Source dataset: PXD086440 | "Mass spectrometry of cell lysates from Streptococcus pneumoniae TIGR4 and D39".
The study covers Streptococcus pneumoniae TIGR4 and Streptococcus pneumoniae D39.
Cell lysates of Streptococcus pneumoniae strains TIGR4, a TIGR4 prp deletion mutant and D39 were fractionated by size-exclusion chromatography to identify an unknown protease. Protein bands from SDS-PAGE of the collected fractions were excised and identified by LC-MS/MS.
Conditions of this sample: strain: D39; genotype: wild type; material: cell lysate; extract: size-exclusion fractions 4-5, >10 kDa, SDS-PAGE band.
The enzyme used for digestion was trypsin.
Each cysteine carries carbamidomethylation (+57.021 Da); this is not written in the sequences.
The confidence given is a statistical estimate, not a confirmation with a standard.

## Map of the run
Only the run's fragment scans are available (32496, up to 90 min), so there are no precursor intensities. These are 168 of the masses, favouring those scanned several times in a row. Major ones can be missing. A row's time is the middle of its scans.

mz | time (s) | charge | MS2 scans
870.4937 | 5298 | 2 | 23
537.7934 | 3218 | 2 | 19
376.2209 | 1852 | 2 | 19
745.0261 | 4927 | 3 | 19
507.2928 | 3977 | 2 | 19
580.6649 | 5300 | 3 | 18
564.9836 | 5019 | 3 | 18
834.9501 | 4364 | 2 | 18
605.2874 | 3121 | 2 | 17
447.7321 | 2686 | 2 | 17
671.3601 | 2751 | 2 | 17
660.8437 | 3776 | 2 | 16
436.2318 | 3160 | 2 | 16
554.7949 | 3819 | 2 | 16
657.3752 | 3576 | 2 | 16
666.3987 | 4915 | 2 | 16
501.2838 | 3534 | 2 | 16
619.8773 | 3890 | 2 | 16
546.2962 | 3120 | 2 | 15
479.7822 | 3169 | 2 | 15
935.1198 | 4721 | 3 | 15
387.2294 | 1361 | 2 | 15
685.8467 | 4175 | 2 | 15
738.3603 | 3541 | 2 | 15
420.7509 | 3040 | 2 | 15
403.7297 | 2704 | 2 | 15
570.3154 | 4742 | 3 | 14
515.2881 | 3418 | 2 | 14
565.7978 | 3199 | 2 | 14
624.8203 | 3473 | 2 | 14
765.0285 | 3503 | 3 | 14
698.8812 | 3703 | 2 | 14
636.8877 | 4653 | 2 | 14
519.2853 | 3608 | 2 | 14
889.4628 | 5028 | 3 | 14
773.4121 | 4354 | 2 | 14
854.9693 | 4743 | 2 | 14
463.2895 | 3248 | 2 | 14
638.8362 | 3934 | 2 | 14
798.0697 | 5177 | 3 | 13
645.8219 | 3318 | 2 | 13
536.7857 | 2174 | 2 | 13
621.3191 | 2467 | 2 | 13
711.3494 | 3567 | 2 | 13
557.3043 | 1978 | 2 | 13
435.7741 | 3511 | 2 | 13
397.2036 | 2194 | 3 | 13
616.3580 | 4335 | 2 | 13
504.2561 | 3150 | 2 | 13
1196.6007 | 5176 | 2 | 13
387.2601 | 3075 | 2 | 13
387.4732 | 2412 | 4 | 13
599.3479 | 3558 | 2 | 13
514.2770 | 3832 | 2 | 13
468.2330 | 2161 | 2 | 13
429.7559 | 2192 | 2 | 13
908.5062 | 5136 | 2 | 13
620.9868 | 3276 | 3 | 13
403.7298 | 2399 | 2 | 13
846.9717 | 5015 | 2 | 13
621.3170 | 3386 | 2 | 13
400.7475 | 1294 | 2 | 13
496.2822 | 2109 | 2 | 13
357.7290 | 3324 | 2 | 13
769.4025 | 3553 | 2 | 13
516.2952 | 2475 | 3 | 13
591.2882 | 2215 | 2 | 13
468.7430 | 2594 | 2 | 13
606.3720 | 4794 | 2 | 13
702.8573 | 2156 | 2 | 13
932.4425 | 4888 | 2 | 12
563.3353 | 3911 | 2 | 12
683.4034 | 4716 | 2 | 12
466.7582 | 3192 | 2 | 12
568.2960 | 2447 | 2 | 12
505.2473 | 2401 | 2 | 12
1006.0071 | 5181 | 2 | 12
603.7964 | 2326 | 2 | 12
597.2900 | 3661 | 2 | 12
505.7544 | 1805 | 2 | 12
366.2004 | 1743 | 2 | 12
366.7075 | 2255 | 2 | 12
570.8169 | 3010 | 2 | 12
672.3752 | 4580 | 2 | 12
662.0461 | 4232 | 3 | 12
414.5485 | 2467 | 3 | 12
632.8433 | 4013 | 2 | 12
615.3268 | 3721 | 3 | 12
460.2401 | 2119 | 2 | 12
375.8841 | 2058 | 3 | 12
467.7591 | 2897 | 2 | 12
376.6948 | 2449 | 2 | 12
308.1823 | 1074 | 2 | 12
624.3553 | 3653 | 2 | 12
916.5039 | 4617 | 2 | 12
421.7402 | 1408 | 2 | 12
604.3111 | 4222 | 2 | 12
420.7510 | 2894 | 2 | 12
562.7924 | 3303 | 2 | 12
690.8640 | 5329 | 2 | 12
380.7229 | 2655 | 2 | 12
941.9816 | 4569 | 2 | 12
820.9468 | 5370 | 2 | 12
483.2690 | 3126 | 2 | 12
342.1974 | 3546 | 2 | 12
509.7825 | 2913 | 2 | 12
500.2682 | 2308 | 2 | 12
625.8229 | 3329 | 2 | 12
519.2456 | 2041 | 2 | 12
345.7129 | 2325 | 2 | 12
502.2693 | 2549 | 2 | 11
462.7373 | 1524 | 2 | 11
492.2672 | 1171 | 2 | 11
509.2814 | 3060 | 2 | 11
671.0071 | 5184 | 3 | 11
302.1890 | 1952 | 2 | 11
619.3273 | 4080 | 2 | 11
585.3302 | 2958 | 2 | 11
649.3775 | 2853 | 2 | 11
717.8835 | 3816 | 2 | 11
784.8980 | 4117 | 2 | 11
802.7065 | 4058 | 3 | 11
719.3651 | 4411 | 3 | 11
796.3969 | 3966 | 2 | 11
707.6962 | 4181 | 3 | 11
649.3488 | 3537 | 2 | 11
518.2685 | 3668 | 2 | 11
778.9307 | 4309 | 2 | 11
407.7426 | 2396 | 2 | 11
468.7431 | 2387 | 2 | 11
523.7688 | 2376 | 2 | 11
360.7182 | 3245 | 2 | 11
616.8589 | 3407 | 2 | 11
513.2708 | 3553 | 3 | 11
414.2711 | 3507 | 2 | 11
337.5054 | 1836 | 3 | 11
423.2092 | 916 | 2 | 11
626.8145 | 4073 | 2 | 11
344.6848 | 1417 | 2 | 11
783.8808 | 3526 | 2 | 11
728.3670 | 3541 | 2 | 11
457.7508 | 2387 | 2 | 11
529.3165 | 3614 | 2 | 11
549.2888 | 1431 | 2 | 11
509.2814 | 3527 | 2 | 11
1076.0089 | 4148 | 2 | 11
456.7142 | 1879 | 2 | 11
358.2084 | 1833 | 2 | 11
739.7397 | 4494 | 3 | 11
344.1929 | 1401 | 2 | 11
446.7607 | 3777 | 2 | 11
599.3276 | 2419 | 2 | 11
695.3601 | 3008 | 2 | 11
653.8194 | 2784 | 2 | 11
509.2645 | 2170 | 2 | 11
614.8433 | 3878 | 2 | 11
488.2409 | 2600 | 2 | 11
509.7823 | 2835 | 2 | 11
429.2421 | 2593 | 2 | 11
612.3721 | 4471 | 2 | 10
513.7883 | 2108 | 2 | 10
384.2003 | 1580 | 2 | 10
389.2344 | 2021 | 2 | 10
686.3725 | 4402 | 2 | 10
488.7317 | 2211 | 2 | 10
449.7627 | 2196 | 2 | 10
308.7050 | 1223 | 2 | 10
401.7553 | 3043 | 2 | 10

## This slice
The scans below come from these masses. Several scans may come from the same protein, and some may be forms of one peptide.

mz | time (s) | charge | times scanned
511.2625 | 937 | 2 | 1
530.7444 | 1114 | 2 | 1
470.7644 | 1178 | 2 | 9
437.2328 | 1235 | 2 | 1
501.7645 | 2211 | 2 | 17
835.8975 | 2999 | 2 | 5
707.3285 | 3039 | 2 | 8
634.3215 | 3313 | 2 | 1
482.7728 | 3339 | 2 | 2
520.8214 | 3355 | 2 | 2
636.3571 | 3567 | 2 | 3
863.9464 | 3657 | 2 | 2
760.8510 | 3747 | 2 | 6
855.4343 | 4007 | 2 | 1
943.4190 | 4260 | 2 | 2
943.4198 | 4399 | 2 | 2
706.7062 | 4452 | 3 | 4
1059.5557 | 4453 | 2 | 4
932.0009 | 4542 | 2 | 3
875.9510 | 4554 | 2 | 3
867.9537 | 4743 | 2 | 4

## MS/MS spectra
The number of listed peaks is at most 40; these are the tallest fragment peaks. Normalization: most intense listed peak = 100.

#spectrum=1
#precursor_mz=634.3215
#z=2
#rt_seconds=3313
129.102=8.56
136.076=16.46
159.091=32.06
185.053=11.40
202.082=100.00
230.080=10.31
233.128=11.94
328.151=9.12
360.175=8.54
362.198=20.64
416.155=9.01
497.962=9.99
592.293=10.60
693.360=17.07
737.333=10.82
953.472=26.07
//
Plausible peptides: {"SNIPYTMVGGTK": "90%"}
From: ATP-dependent DNA helicase (pcrA, A0A0H2UPX1)
Peaks accounted for: 129.10 is y1-18, 136.08 is imm(Y), 185.05 is b2-17, 202.08 is b2, 362.20 is y4, 693.36 is y7, 953.47 is y9

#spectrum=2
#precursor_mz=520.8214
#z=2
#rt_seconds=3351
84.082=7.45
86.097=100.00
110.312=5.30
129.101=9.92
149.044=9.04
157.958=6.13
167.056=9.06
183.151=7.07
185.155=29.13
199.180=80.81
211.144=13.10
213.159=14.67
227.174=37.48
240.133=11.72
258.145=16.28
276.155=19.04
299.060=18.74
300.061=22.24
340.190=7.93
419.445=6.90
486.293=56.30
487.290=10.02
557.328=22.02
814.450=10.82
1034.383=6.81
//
Plausible peptides: {"LLASVAPIEK": "90%"}
From: ATP-dependent DNA helicase (pcrA, A0A0H2UPX1)
Peaks accounted for: 84.08 is imm(K-17), 86.10 is imm(L/I), 129.10 is y1-18, 183.15 is PI-28 internal, 199.18 is a2, 211.14 is PI internal, 227.17 is b2, 258.15 is y2-18, 276.16 is y2, 486.29 is y4, 557.33 is y5

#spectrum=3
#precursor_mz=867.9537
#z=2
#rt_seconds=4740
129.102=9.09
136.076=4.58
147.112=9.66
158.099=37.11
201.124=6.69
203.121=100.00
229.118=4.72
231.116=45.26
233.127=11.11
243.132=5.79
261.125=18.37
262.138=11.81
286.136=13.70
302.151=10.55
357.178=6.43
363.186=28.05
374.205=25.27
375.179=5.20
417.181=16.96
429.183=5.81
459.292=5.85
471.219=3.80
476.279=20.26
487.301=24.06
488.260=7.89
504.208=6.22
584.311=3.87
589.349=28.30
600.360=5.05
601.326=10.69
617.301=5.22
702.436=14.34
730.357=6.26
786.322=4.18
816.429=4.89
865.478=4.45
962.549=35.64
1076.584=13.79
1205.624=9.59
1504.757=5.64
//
Plausible peptides: {"MVADLENPYILITDK": "99%"}
From: Chaperonin GroEL (groEL, Q04IQ3)
Peaks accounted for: 129.10 is y1-18, 136.08 is imm(Y), 147.11 is y1, 201.12 is DL-28 internal, 203.12 is a2, 229.12 is DL internal, 231.12 is b2, 243.13 is LE internal, 262.14 is y2, 286.14 is VAD internal, 302.15 is b3, 363.19 is y3, 374.21 is PYI internal, 417.18 is b4, 476.28 is y4, 504.21 is ENPY internal, 589.35 is y5, 702.44 is y6, 962.55 is y8, 1076.58 is y9, 1205.62 is y10, 1504.76 is y13

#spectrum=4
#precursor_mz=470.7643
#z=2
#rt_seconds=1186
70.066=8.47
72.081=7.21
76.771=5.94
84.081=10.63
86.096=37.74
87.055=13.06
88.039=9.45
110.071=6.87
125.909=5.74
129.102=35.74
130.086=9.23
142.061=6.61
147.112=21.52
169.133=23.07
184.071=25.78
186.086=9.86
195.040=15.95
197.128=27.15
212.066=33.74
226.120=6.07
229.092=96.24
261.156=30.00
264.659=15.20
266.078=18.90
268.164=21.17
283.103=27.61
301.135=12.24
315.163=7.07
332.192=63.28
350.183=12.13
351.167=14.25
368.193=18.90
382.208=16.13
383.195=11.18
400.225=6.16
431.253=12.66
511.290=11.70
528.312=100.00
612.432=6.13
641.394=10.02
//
Plausible peptides: {"NNAIPVANK": "99%"}
From: Chaperonin GroEL (groEL, Q04IQ3)
Peaks accounted for: 70.07 is imm(P), 72.08 is imm(V), 84.08 is imm(K-17), 86.10 is imm(L/I), 87.06 is a1, 129.10 is y1-18, 130.09 is y1-17, 147.11 is y1, 169.13 is PV-28 internal, 186.09 is NA internal, 197.13 is PV internal, 212.07 is b2-17, 229.09 is b2, 261.16 is y2, 264.66 is y5^2, 268.16 is PVA internal, 283.10 is b3-17, 315.16 is y3-17, 332.19 is y3, 382.21 is PVAN internal, 511.29 is y5-17, 528.31 is y5, 641.39 is y6

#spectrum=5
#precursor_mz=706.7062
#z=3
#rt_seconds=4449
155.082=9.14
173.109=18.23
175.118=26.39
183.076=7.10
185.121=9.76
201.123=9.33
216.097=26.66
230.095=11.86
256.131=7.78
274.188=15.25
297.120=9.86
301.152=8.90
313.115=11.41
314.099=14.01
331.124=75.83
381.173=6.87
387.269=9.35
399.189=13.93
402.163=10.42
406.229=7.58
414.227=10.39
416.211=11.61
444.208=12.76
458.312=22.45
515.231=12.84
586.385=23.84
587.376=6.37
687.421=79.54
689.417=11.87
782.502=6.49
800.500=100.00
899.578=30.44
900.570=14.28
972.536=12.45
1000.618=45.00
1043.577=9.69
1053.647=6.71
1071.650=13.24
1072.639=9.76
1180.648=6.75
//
Plausible peptides: {"TNDIAGDGTTTATVLTQAIVR": "99%"}
From: Chaperonin GroEL (groEL, Q04IQ3)
Peaks accounted for: 175.12 is y1, 201.12 is TV internal, 216.10 is b2, 274.19 is y2, 301.15 is TQA internal, 313.12 is b3-18, 314.10 is b3-17, 331.12 is b3, 387.27 is y3, 416.21 is a4, 444.21 is b4, 458.31 is y4, 687.42 is y6, 782.50 is y7-18, 800.50 is y7, 899.58 is y8, 1000.62 is y9, 1053.65 is y10-18, 1071.65 is y10
Likely interfering peptide: EANYTMLLHAGPEIAVASTK, 3+, precursor 706.03. Ions: 406.23 is y4, 689.42 is y7, 972.54 is y10, 1043.58 is y11

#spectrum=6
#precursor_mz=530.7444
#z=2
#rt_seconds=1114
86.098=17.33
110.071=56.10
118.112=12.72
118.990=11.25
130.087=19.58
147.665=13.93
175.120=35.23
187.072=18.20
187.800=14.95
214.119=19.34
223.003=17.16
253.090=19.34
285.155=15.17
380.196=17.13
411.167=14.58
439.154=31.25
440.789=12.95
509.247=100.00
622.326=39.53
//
Plausible peptides: {"DADHIGYNR": "99%"}
From: ATP-dependent DNA helicase (pcrA, A0A0H2UPX1)
Peaks accounted for: 86.10 is imm(L/I), 110.07 is imm(H), 175.12 is y1, 187.07 is b2, 253.09 is DH internal, 380.20 is y6^2, 439.15 is b4, 509.25 is y4, 622.33 is y5

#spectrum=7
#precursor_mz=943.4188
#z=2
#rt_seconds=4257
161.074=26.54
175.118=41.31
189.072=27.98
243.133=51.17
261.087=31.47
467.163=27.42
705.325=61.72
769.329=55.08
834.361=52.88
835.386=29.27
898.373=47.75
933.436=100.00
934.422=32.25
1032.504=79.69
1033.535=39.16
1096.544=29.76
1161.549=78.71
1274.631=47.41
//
Plausible peptides: {"GMETELEVVEGM(+15.99)QFDR": "90%"}
From: Chaperonin GroEL (groEL, Q04IQ3)
Peaks accounted for: 161.07 is a2, 175.12 is y1, 189.07 is b2, 769.33 is y6, 898.37 is y7, 933.44 is y8-64, 934.42 is prec-18^2, 1032.50 is y9-64, 1161.55 is y10-64, 1274.63 is y11-64

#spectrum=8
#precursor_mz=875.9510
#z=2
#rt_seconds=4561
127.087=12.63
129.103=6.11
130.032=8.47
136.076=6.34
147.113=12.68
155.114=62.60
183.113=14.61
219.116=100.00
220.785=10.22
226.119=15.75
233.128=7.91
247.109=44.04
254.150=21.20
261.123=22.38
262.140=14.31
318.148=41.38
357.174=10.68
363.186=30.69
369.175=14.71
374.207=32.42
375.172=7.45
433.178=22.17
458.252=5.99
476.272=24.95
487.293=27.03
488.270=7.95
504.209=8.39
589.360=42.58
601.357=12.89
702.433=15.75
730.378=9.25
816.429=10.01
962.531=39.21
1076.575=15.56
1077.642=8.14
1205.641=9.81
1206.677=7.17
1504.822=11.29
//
Compared with scan 3, the neutral mass is about 15.99 Da heavier. Shared peaks include that scan's y1, y2, y3, y4, y5, y6 and y10. Moved by the same mass: that scan's b2 to 247.11, b3 to 318.15, b4 to 433.18.
Plausible peptides: {"M(+15.99)VADLENPYILITDK": "99%"}
From: Chaperonin GroEL (groEL, Q04IQ3)
Peaks accounted for: 129.10 is y1-18, 136.08 is imm(Y), 147.11 is y1, 183.11 is b2-64, 219.12 is a2, 233.13 is PY-28 internal, 247.11 is b2, 254.15 is b3-64, 261.12 is PY internal, 262.14 is y2, 318.15 is b3, 363.19 is y3, 369.18 is b4-64, 374.21 is PYI internal, 433.18 is b4, 476.27 is y4, 487.29 is PYIL internal, 504.21 is ENPY internal, 589.36 is y5, 702.43 is y6, 1205.64 is y10

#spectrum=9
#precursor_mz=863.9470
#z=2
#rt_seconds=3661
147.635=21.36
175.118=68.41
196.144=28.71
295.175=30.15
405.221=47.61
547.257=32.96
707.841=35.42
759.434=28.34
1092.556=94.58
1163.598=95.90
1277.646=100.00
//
Plausible peptides: {"QIAHNAGFEGSIVIDR": "90%"}
From: Chaperonin GroEL (groEL, Q04IQ3)
Peaks accounted for: 175.12 is y1, 295.18 is b3-18, 547.26 is b5-17, 759.43 is y7, 1092.56 is y10, 1163.60 is y11, 1277.65 is y12

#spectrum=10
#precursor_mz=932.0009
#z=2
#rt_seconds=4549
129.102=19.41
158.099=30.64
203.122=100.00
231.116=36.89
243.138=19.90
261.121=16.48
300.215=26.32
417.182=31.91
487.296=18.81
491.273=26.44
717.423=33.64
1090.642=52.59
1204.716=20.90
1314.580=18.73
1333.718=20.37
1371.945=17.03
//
Relative to scan 3, this peptide measures about 128.09 Da heavier. The peaks in common include that scan's b2 and b4. Shifted by that mass: scan 3's y3 to 491.27 (y4 here), y8 to 1090.64 (y9 here), y10 to 1333.72 (y11 here).
Plausible peptides: {"MVADLENPYILITDKK": "90%"}
From: Chaperonin GroEL (groEL, Q04IQ3)
Peaks accounted for: 129.10 is y1-18, 203.12 is a2, 231.12 is b2, 261.12 is PY internal, 417.18 is b4, 491.27 is y4, 1090.64 is y9, 1204.72 is y10, 1333.72 is y11

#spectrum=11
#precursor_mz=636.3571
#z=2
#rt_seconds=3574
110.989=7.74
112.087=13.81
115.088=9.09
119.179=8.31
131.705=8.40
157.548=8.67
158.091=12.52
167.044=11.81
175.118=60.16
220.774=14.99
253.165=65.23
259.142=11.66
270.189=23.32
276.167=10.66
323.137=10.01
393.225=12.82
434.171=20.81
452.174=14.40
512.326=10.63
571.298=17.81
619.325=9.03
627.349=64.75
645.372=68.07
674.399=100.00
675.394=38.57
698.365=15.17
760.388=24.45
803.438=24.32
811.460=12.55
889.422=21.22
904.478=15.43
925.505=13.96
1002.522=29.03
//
Plausible peptides: {"LRIEDALNATR": "99%"}
From: Chaperonin GroEL (groEL, Q04IQ3)
Peaks accounted for: 112.09 is imm(R-17), 158.09 is y1-17, 175.12 is y1, 253.17 is b2-17, 259.14 is y2-17, 270.19 is b2, 276.17 is y2, 512.33 is b4, 571.30 is y10-17^2, 627.35 is b5, 645.37 is y6, 760.39 is y7, 811.46 is b7, 889.42 is y8, 925.51 is b8, 1002.52 is y9

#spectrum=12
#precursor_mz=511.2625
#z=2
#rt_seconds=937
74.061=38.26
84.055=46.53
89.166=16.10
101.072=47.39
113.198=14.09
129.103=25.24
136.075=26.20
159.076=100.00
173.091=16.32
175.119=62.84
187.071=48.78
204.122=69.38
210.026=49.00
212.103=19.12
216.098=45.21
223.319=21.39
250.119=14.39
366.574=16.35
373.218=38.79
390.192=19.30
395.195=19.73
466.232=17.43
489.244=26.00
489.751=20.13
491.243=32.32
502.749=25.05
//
Plausible peptides: {"TNYNRPTR": "80%"}
From: ATP-dependent DNA helicase (pcrA, A0A0H2UPX1), if the peptide is right
Peaks accounted for: 74.06 is a1, 136.08 is imm(Y), 175.12 is y1, 216.10 is b2, 373.22 is y3, 502.75 is prec-17^2

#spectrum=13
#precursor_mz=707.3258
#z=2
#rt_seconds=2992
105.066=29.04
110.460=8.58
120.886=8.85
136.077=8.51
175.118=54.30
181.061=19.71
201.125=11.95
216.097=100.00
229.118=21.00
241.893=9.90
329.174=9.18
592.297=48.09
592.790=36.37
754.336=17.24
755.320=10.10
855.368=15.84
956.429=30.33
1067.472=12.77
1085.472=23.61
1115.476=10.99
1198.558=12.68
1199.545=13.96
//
Plausible peptides: {"SQIETTTSEFDR": "99%"}
From: Chaperonin GroEL (groEL, Q04IQ3)
Peaks accounted for: 175.12 is y1, 216.10 is b2, 754.34 is y6, 956.43 is y8, 1067.47 is y9-18, 1085.47 is y9, 1198.56 is y10

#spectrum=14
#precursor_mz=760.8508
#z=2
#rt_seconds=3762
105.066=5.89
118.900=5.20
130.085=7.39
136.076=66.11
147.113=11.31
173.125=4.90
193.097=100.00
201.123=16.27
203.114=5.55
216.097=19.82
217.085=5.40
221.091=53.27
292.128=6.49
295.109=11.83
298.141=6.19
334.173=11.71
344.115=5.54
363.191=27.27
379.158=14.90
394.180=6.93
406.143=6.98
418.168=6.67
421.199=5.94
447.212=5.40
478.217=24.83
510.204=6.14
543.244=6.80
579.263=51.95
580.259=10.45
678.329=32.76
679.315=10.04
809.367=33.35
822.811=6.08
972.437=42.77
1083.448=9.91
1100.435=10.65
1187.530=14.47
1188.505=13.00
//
Plausible peptides: {"GYLSQYMVTDSEK": "99%"}
From: Chaperonin GroEL (groEL, Q04IQ3)
Peaks accounted for: 130.09 is y1-17, 136.08 is imm(Y), 147.11 is y1, 193.10 is a2, 201.12 is LS internal, 216.10 is SQ internal, 221.09 is b2, 292.13 is QY internal, 295.11 is YM internal, 334.17 is b3, 363.19 is y3, 394.18 is YMV internal, 478.22 is y4, 510.20 is SQYM internal, 579.26 is y5, 678.33 is y6, 809.37 is y7, 972.44 is y8, 1083.45 is y9-17, 1187.53 is y10

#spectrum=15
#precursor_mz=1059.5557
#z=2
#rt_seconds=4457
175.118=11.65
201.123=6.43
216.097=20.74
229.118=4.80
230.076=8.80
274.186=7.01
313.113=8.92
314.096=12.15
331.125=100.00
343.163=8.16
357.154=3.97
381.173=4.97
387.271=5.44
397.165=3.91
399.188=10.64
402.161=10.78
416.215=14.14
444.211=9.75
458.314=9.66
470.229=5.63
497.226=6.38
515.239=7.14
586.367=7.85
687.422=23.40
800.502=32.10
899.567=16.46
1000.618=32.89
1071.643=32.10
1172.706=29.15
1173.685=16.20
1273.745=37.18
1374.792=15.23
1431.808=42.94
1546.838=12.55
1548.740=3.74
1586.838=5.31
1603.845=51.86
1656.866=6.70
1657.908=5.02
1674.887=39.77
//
Same neutral mass as scan 5, at another charge and at about the same time. Shared peaks include that scan's y2, y3, y4, y6, y7, y8, y9 and y10.
Plausible peptides: {"TNDIAGDGTTTATVLTQAIVR": "99%"}
From: Chaperonin GroEL (groEL, Q04IQ3)
Peaks accounted for: 175.12 is y1, 201.12 is TV internal, 216.10 is b2, 229.12 is DI internal, 230.08 is ND internal, 274.19 is y2, 313.11 is b3-18, 314.10 is b3-17, 331.13 is b3, 343.16 is NDI internal, 387.27 is y3, 416.22 is a4, 444.21 is b4, 458.31 is y4, 497.23 is b5-18, 515.24 is b5, 586.37 is y5, 687.42 is y6, 800.50 is y7, 899.57 is y8, 1000.62 is y9, 1071.64 is y10, 1172.71 is y11, 1273.75 is y12, 1374.79 is y13, 1431.81 is y14, 1546.84 is y15, 1586.84 is y16-17, 1603.85 is y16, 1656.87 is y17-18, 1657.91 is y17-17, 1674.89 is y17

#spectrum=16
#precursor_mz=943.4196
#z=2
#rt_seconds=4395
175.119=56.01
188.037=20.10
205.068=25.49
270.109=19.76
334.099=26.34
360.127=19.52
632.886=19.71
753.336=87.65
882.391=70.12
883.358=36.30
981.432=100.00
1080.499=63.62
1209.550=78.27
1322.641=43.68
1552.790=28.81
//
Plausible peptides: {"GM(+15.99)ETELEVVEGMQFDR": "99%"}
From: Chaperonin GroEL (groEL, Q04IQ3)
Peaks accounted for: 175.12 is y1, 205.07 is b2, 270.11 is b3-64, 753.34 is y6, 882.39 is y7, 981.43 is y8, 1080.50 is y9, 1209.55 is y10, 1322.64 is y11

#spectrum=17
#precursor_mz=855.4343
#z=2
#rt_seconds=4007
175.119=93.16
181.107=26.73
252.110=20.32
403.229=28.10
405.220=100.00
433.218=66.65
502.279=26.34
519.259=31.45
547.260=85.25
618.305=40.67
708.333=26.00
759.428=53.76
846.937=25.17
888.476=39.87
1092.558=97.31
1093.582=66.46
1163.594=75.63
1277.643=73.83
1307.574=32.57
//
Against scan 9, this peptide measures about 17.03 Da lighter. Shared peaks include scan 9's y1, y7, y10, y11 and y12.
Plausible peptides: {"(-17.03)-QIAHNAGFEGSIVIDR": "90%"}
From: Chaperonin GroEL (groEL, Q04IQ3)
Peaks accounted for: 175.12 is y1, 252.11 is HN internal, 403.23 is y3, 405.22 is a4, 433.22 is b4, 547.26 is b5, 618.31 is b6, 759.43 is y7, 888.48 is y8, 1092.56 is y10, 1163.59 is y11, 1277.64 is y12

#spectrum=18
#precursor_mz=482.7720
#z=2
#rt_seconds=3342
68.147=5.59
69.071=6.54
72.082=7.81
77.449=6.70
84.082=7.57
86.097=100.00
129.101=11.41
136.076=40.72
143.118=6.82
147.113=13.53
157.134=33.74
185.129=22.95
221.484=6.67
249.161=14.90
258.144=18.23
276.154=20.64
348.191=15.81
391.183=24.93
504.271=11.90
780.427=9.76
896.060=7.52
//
Plausible peptides: {"IAYLIDEK": "99%"}
From: ATP-dependent DNA helicase (pcrA, A0A0H2UPX1)
Peaks accounted for: 84.08 is imm(K-17), 86.10 is imm(L/I), 129.10 is y1-18, 136.08 is imm(Y), 147.11 is y1, 157.13 is a2, 185.13 is b2, 258.14 is y2-18, 276.15 is y2, 348.19 is b3, 391.18 is y3, 504.27 is y4, 780.43 is y6

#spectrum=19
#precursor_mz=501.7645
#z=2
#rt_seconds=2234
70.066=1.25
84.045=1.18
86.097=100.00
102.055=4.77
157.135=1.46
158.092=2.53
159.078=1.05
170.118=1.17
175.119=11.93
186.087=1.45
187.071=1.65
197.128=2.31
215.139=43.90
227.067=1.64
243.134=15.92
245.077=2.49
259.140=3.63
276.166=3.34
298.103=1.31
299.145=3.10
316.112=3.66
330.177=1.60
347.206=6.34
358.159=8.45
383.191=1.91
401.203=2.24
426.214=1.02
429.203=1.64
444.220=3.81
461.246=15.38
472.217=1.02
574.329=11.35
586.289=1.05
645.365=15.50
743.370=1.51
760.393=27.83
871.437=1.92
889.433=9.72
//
Relative to scan 11, the neutral mass is about 269.19 Da lighter. The peaks in common include scan 11's y1, y2, y6, y7 and y8. Moved by the same mass: that scan's b4 to 243.13 (b2 here), b5 to 358.16 (b3 here).
Plausible peptides: {"IEDALNATR": "99%"}
From: Chaperonin GroEL (groEL, Q04IQ3)
Peaks accounted for: 84.05 is imm(E-18), 86.10 is imm(L/I), 102.06 is imm(E), 158.09 is y1-17, 159.08 is DA-28 internal, 175.12 is y1, 186.09 is NA internal, 187.07 is DA internal, 215.14 is a2, 227.07 is ED-18 internal, 243.13 is b2, 245.08 is ED internal, 259.14 is y2-17, 276.17 is y2, 298.10 is EDA-18 internal, 316.11 is EDA internal, 330.18 is y3-17, 347.21 is y3, 358.16 is b3, 444.22 is y4-17, 461.25 is y4, 574.33 is y5, 645.37 is y6, 743.37 is y7-17, 760.39 is y7, 889.43 is y8

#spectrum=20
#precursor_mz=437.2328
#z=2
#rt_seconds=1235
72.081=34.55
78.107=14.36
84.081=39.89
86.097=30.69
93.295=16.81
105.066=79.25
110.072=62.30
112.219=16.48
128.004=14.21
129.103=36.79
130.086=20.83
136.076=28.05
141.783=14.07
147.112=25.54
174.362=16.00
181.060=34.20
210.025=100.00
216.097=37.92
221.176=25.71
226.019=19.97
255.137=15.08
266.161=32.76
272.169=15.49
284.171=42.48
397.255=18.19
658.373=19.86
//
Plausible peptides: {"SQNFLHK": "99%"}
From: ATP-dependent DNA helicase (pcrA, A0A0H2UPX1)
Peaks accounted for: 84.08 is imm(K-17), 86.10 is imm(L/I), 110.07 is imm(H), 129.10 is y1-18, 130.09 is y1-17, 147.11 is y1, 216.10 is b2, 266.16 is y2-18, 284.17 is y2, 397.26 is y3, 658.37 is y5

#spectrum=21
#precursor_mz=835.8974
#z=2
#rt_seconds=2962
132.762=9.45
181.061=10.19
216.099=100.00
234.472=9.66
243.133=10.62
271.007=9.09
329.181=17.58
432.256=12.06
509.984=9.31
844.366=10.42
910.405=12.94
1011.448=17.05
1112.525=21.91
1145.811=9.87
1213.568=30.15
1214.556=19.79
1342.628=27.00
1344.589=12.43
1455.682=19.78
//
Relative to scan 13, this peptide measures about 257.14 Da heavier. Shared peaks include that scan's b2. Moved by the same mass: scan 13's y1 to 432.26 (y3 here), y8 to 1213.57 (y10 here), y9 to 1342.63 (y11 here), y10 to 1455.68 (y12 here).
Plausible peptides: {"SQIETTTSEFDREK": "90%"}
From: Chaperonin GroEL (groEL, Q04IQ3)
Peaks accounted for: 216.10 is b2, 243.13 is IE internal, 329.18 is b3, 432.26 is y3, 1112.53 is y9, 1213.57 is y10, 1342.63 is y11, 1455.68 is y12

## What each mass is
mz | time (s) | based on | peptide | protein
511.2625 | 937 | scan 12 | TNYNRPTR (uncertain) | pcrA, if the peptide is right
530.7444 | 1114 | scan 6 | DADHIGYNR | pcrA
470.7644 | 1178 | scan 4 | NNAIPVANK | groEL
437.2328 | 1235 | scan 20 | SQNFLHK | pcrA
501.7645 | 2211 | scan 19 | IEDALNATR | groEL
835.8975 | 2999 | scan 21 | SQIETTTSEFDREK | groEL
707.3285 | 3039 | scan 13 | SQIETTTSEFDR | groEL
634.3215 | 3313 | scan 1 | SNIPYTMVGGTK | pcrA
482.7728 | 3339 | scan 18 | IAYLIDEK | pcrA
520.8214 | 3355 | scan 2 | LLASVAPIEK | pcrA
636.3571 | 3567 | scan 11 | LRIEDALNATR | groEL
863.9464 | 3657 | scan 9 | QIAHNAGFEGSIVIDR | groEL
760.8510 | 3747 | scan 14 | GYLSQYMVTDSEK | groEL
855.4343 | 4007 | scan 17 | (-17.03)-QIAHNAGFEGSIVIDR | groEL
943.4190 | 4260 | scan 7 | GMETELEVVEGM(+15.99)QFDR | groEL
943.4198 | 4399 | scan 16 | GM(+15.99)ETELEVVEGMQFDR | groEL
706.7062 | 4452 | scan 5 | TNDIAGDGTTTATVLTQAIVR | groEL
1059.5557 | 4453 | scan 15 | TNDIAGDGTTTATVLTQAIVR | groEL
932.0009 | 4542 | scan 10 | MVADLENPYILITDKK | groEL
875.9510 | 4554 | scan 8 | M(+15.99)VADLENPYILITDK | groEL
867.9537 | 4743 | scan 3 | MVADLENPYILITDK | groEL

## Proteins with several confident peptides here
- Scans 1, 2, 6, 18 and 20: 5 peptides of ATP-dependent DNA helicase (pcrA, A0A0H2UPX1). These scans cover residues 41-48, 98-106, 341-347, 369-380 and 752-761 of its 763 residues. Scan 12 may belong here too.
- Scans 3, 4, 5, 7, 8, 9, 10, 11, 13, 14, 15, 16, 17, 19 and 21: 11 peptides of Chaperonin GroEL (groEL, Q04IQ3). These scans cover residues 80-100, 132-140, 180-224, 349-362, 392-402 and 450-465 of its 540 residues.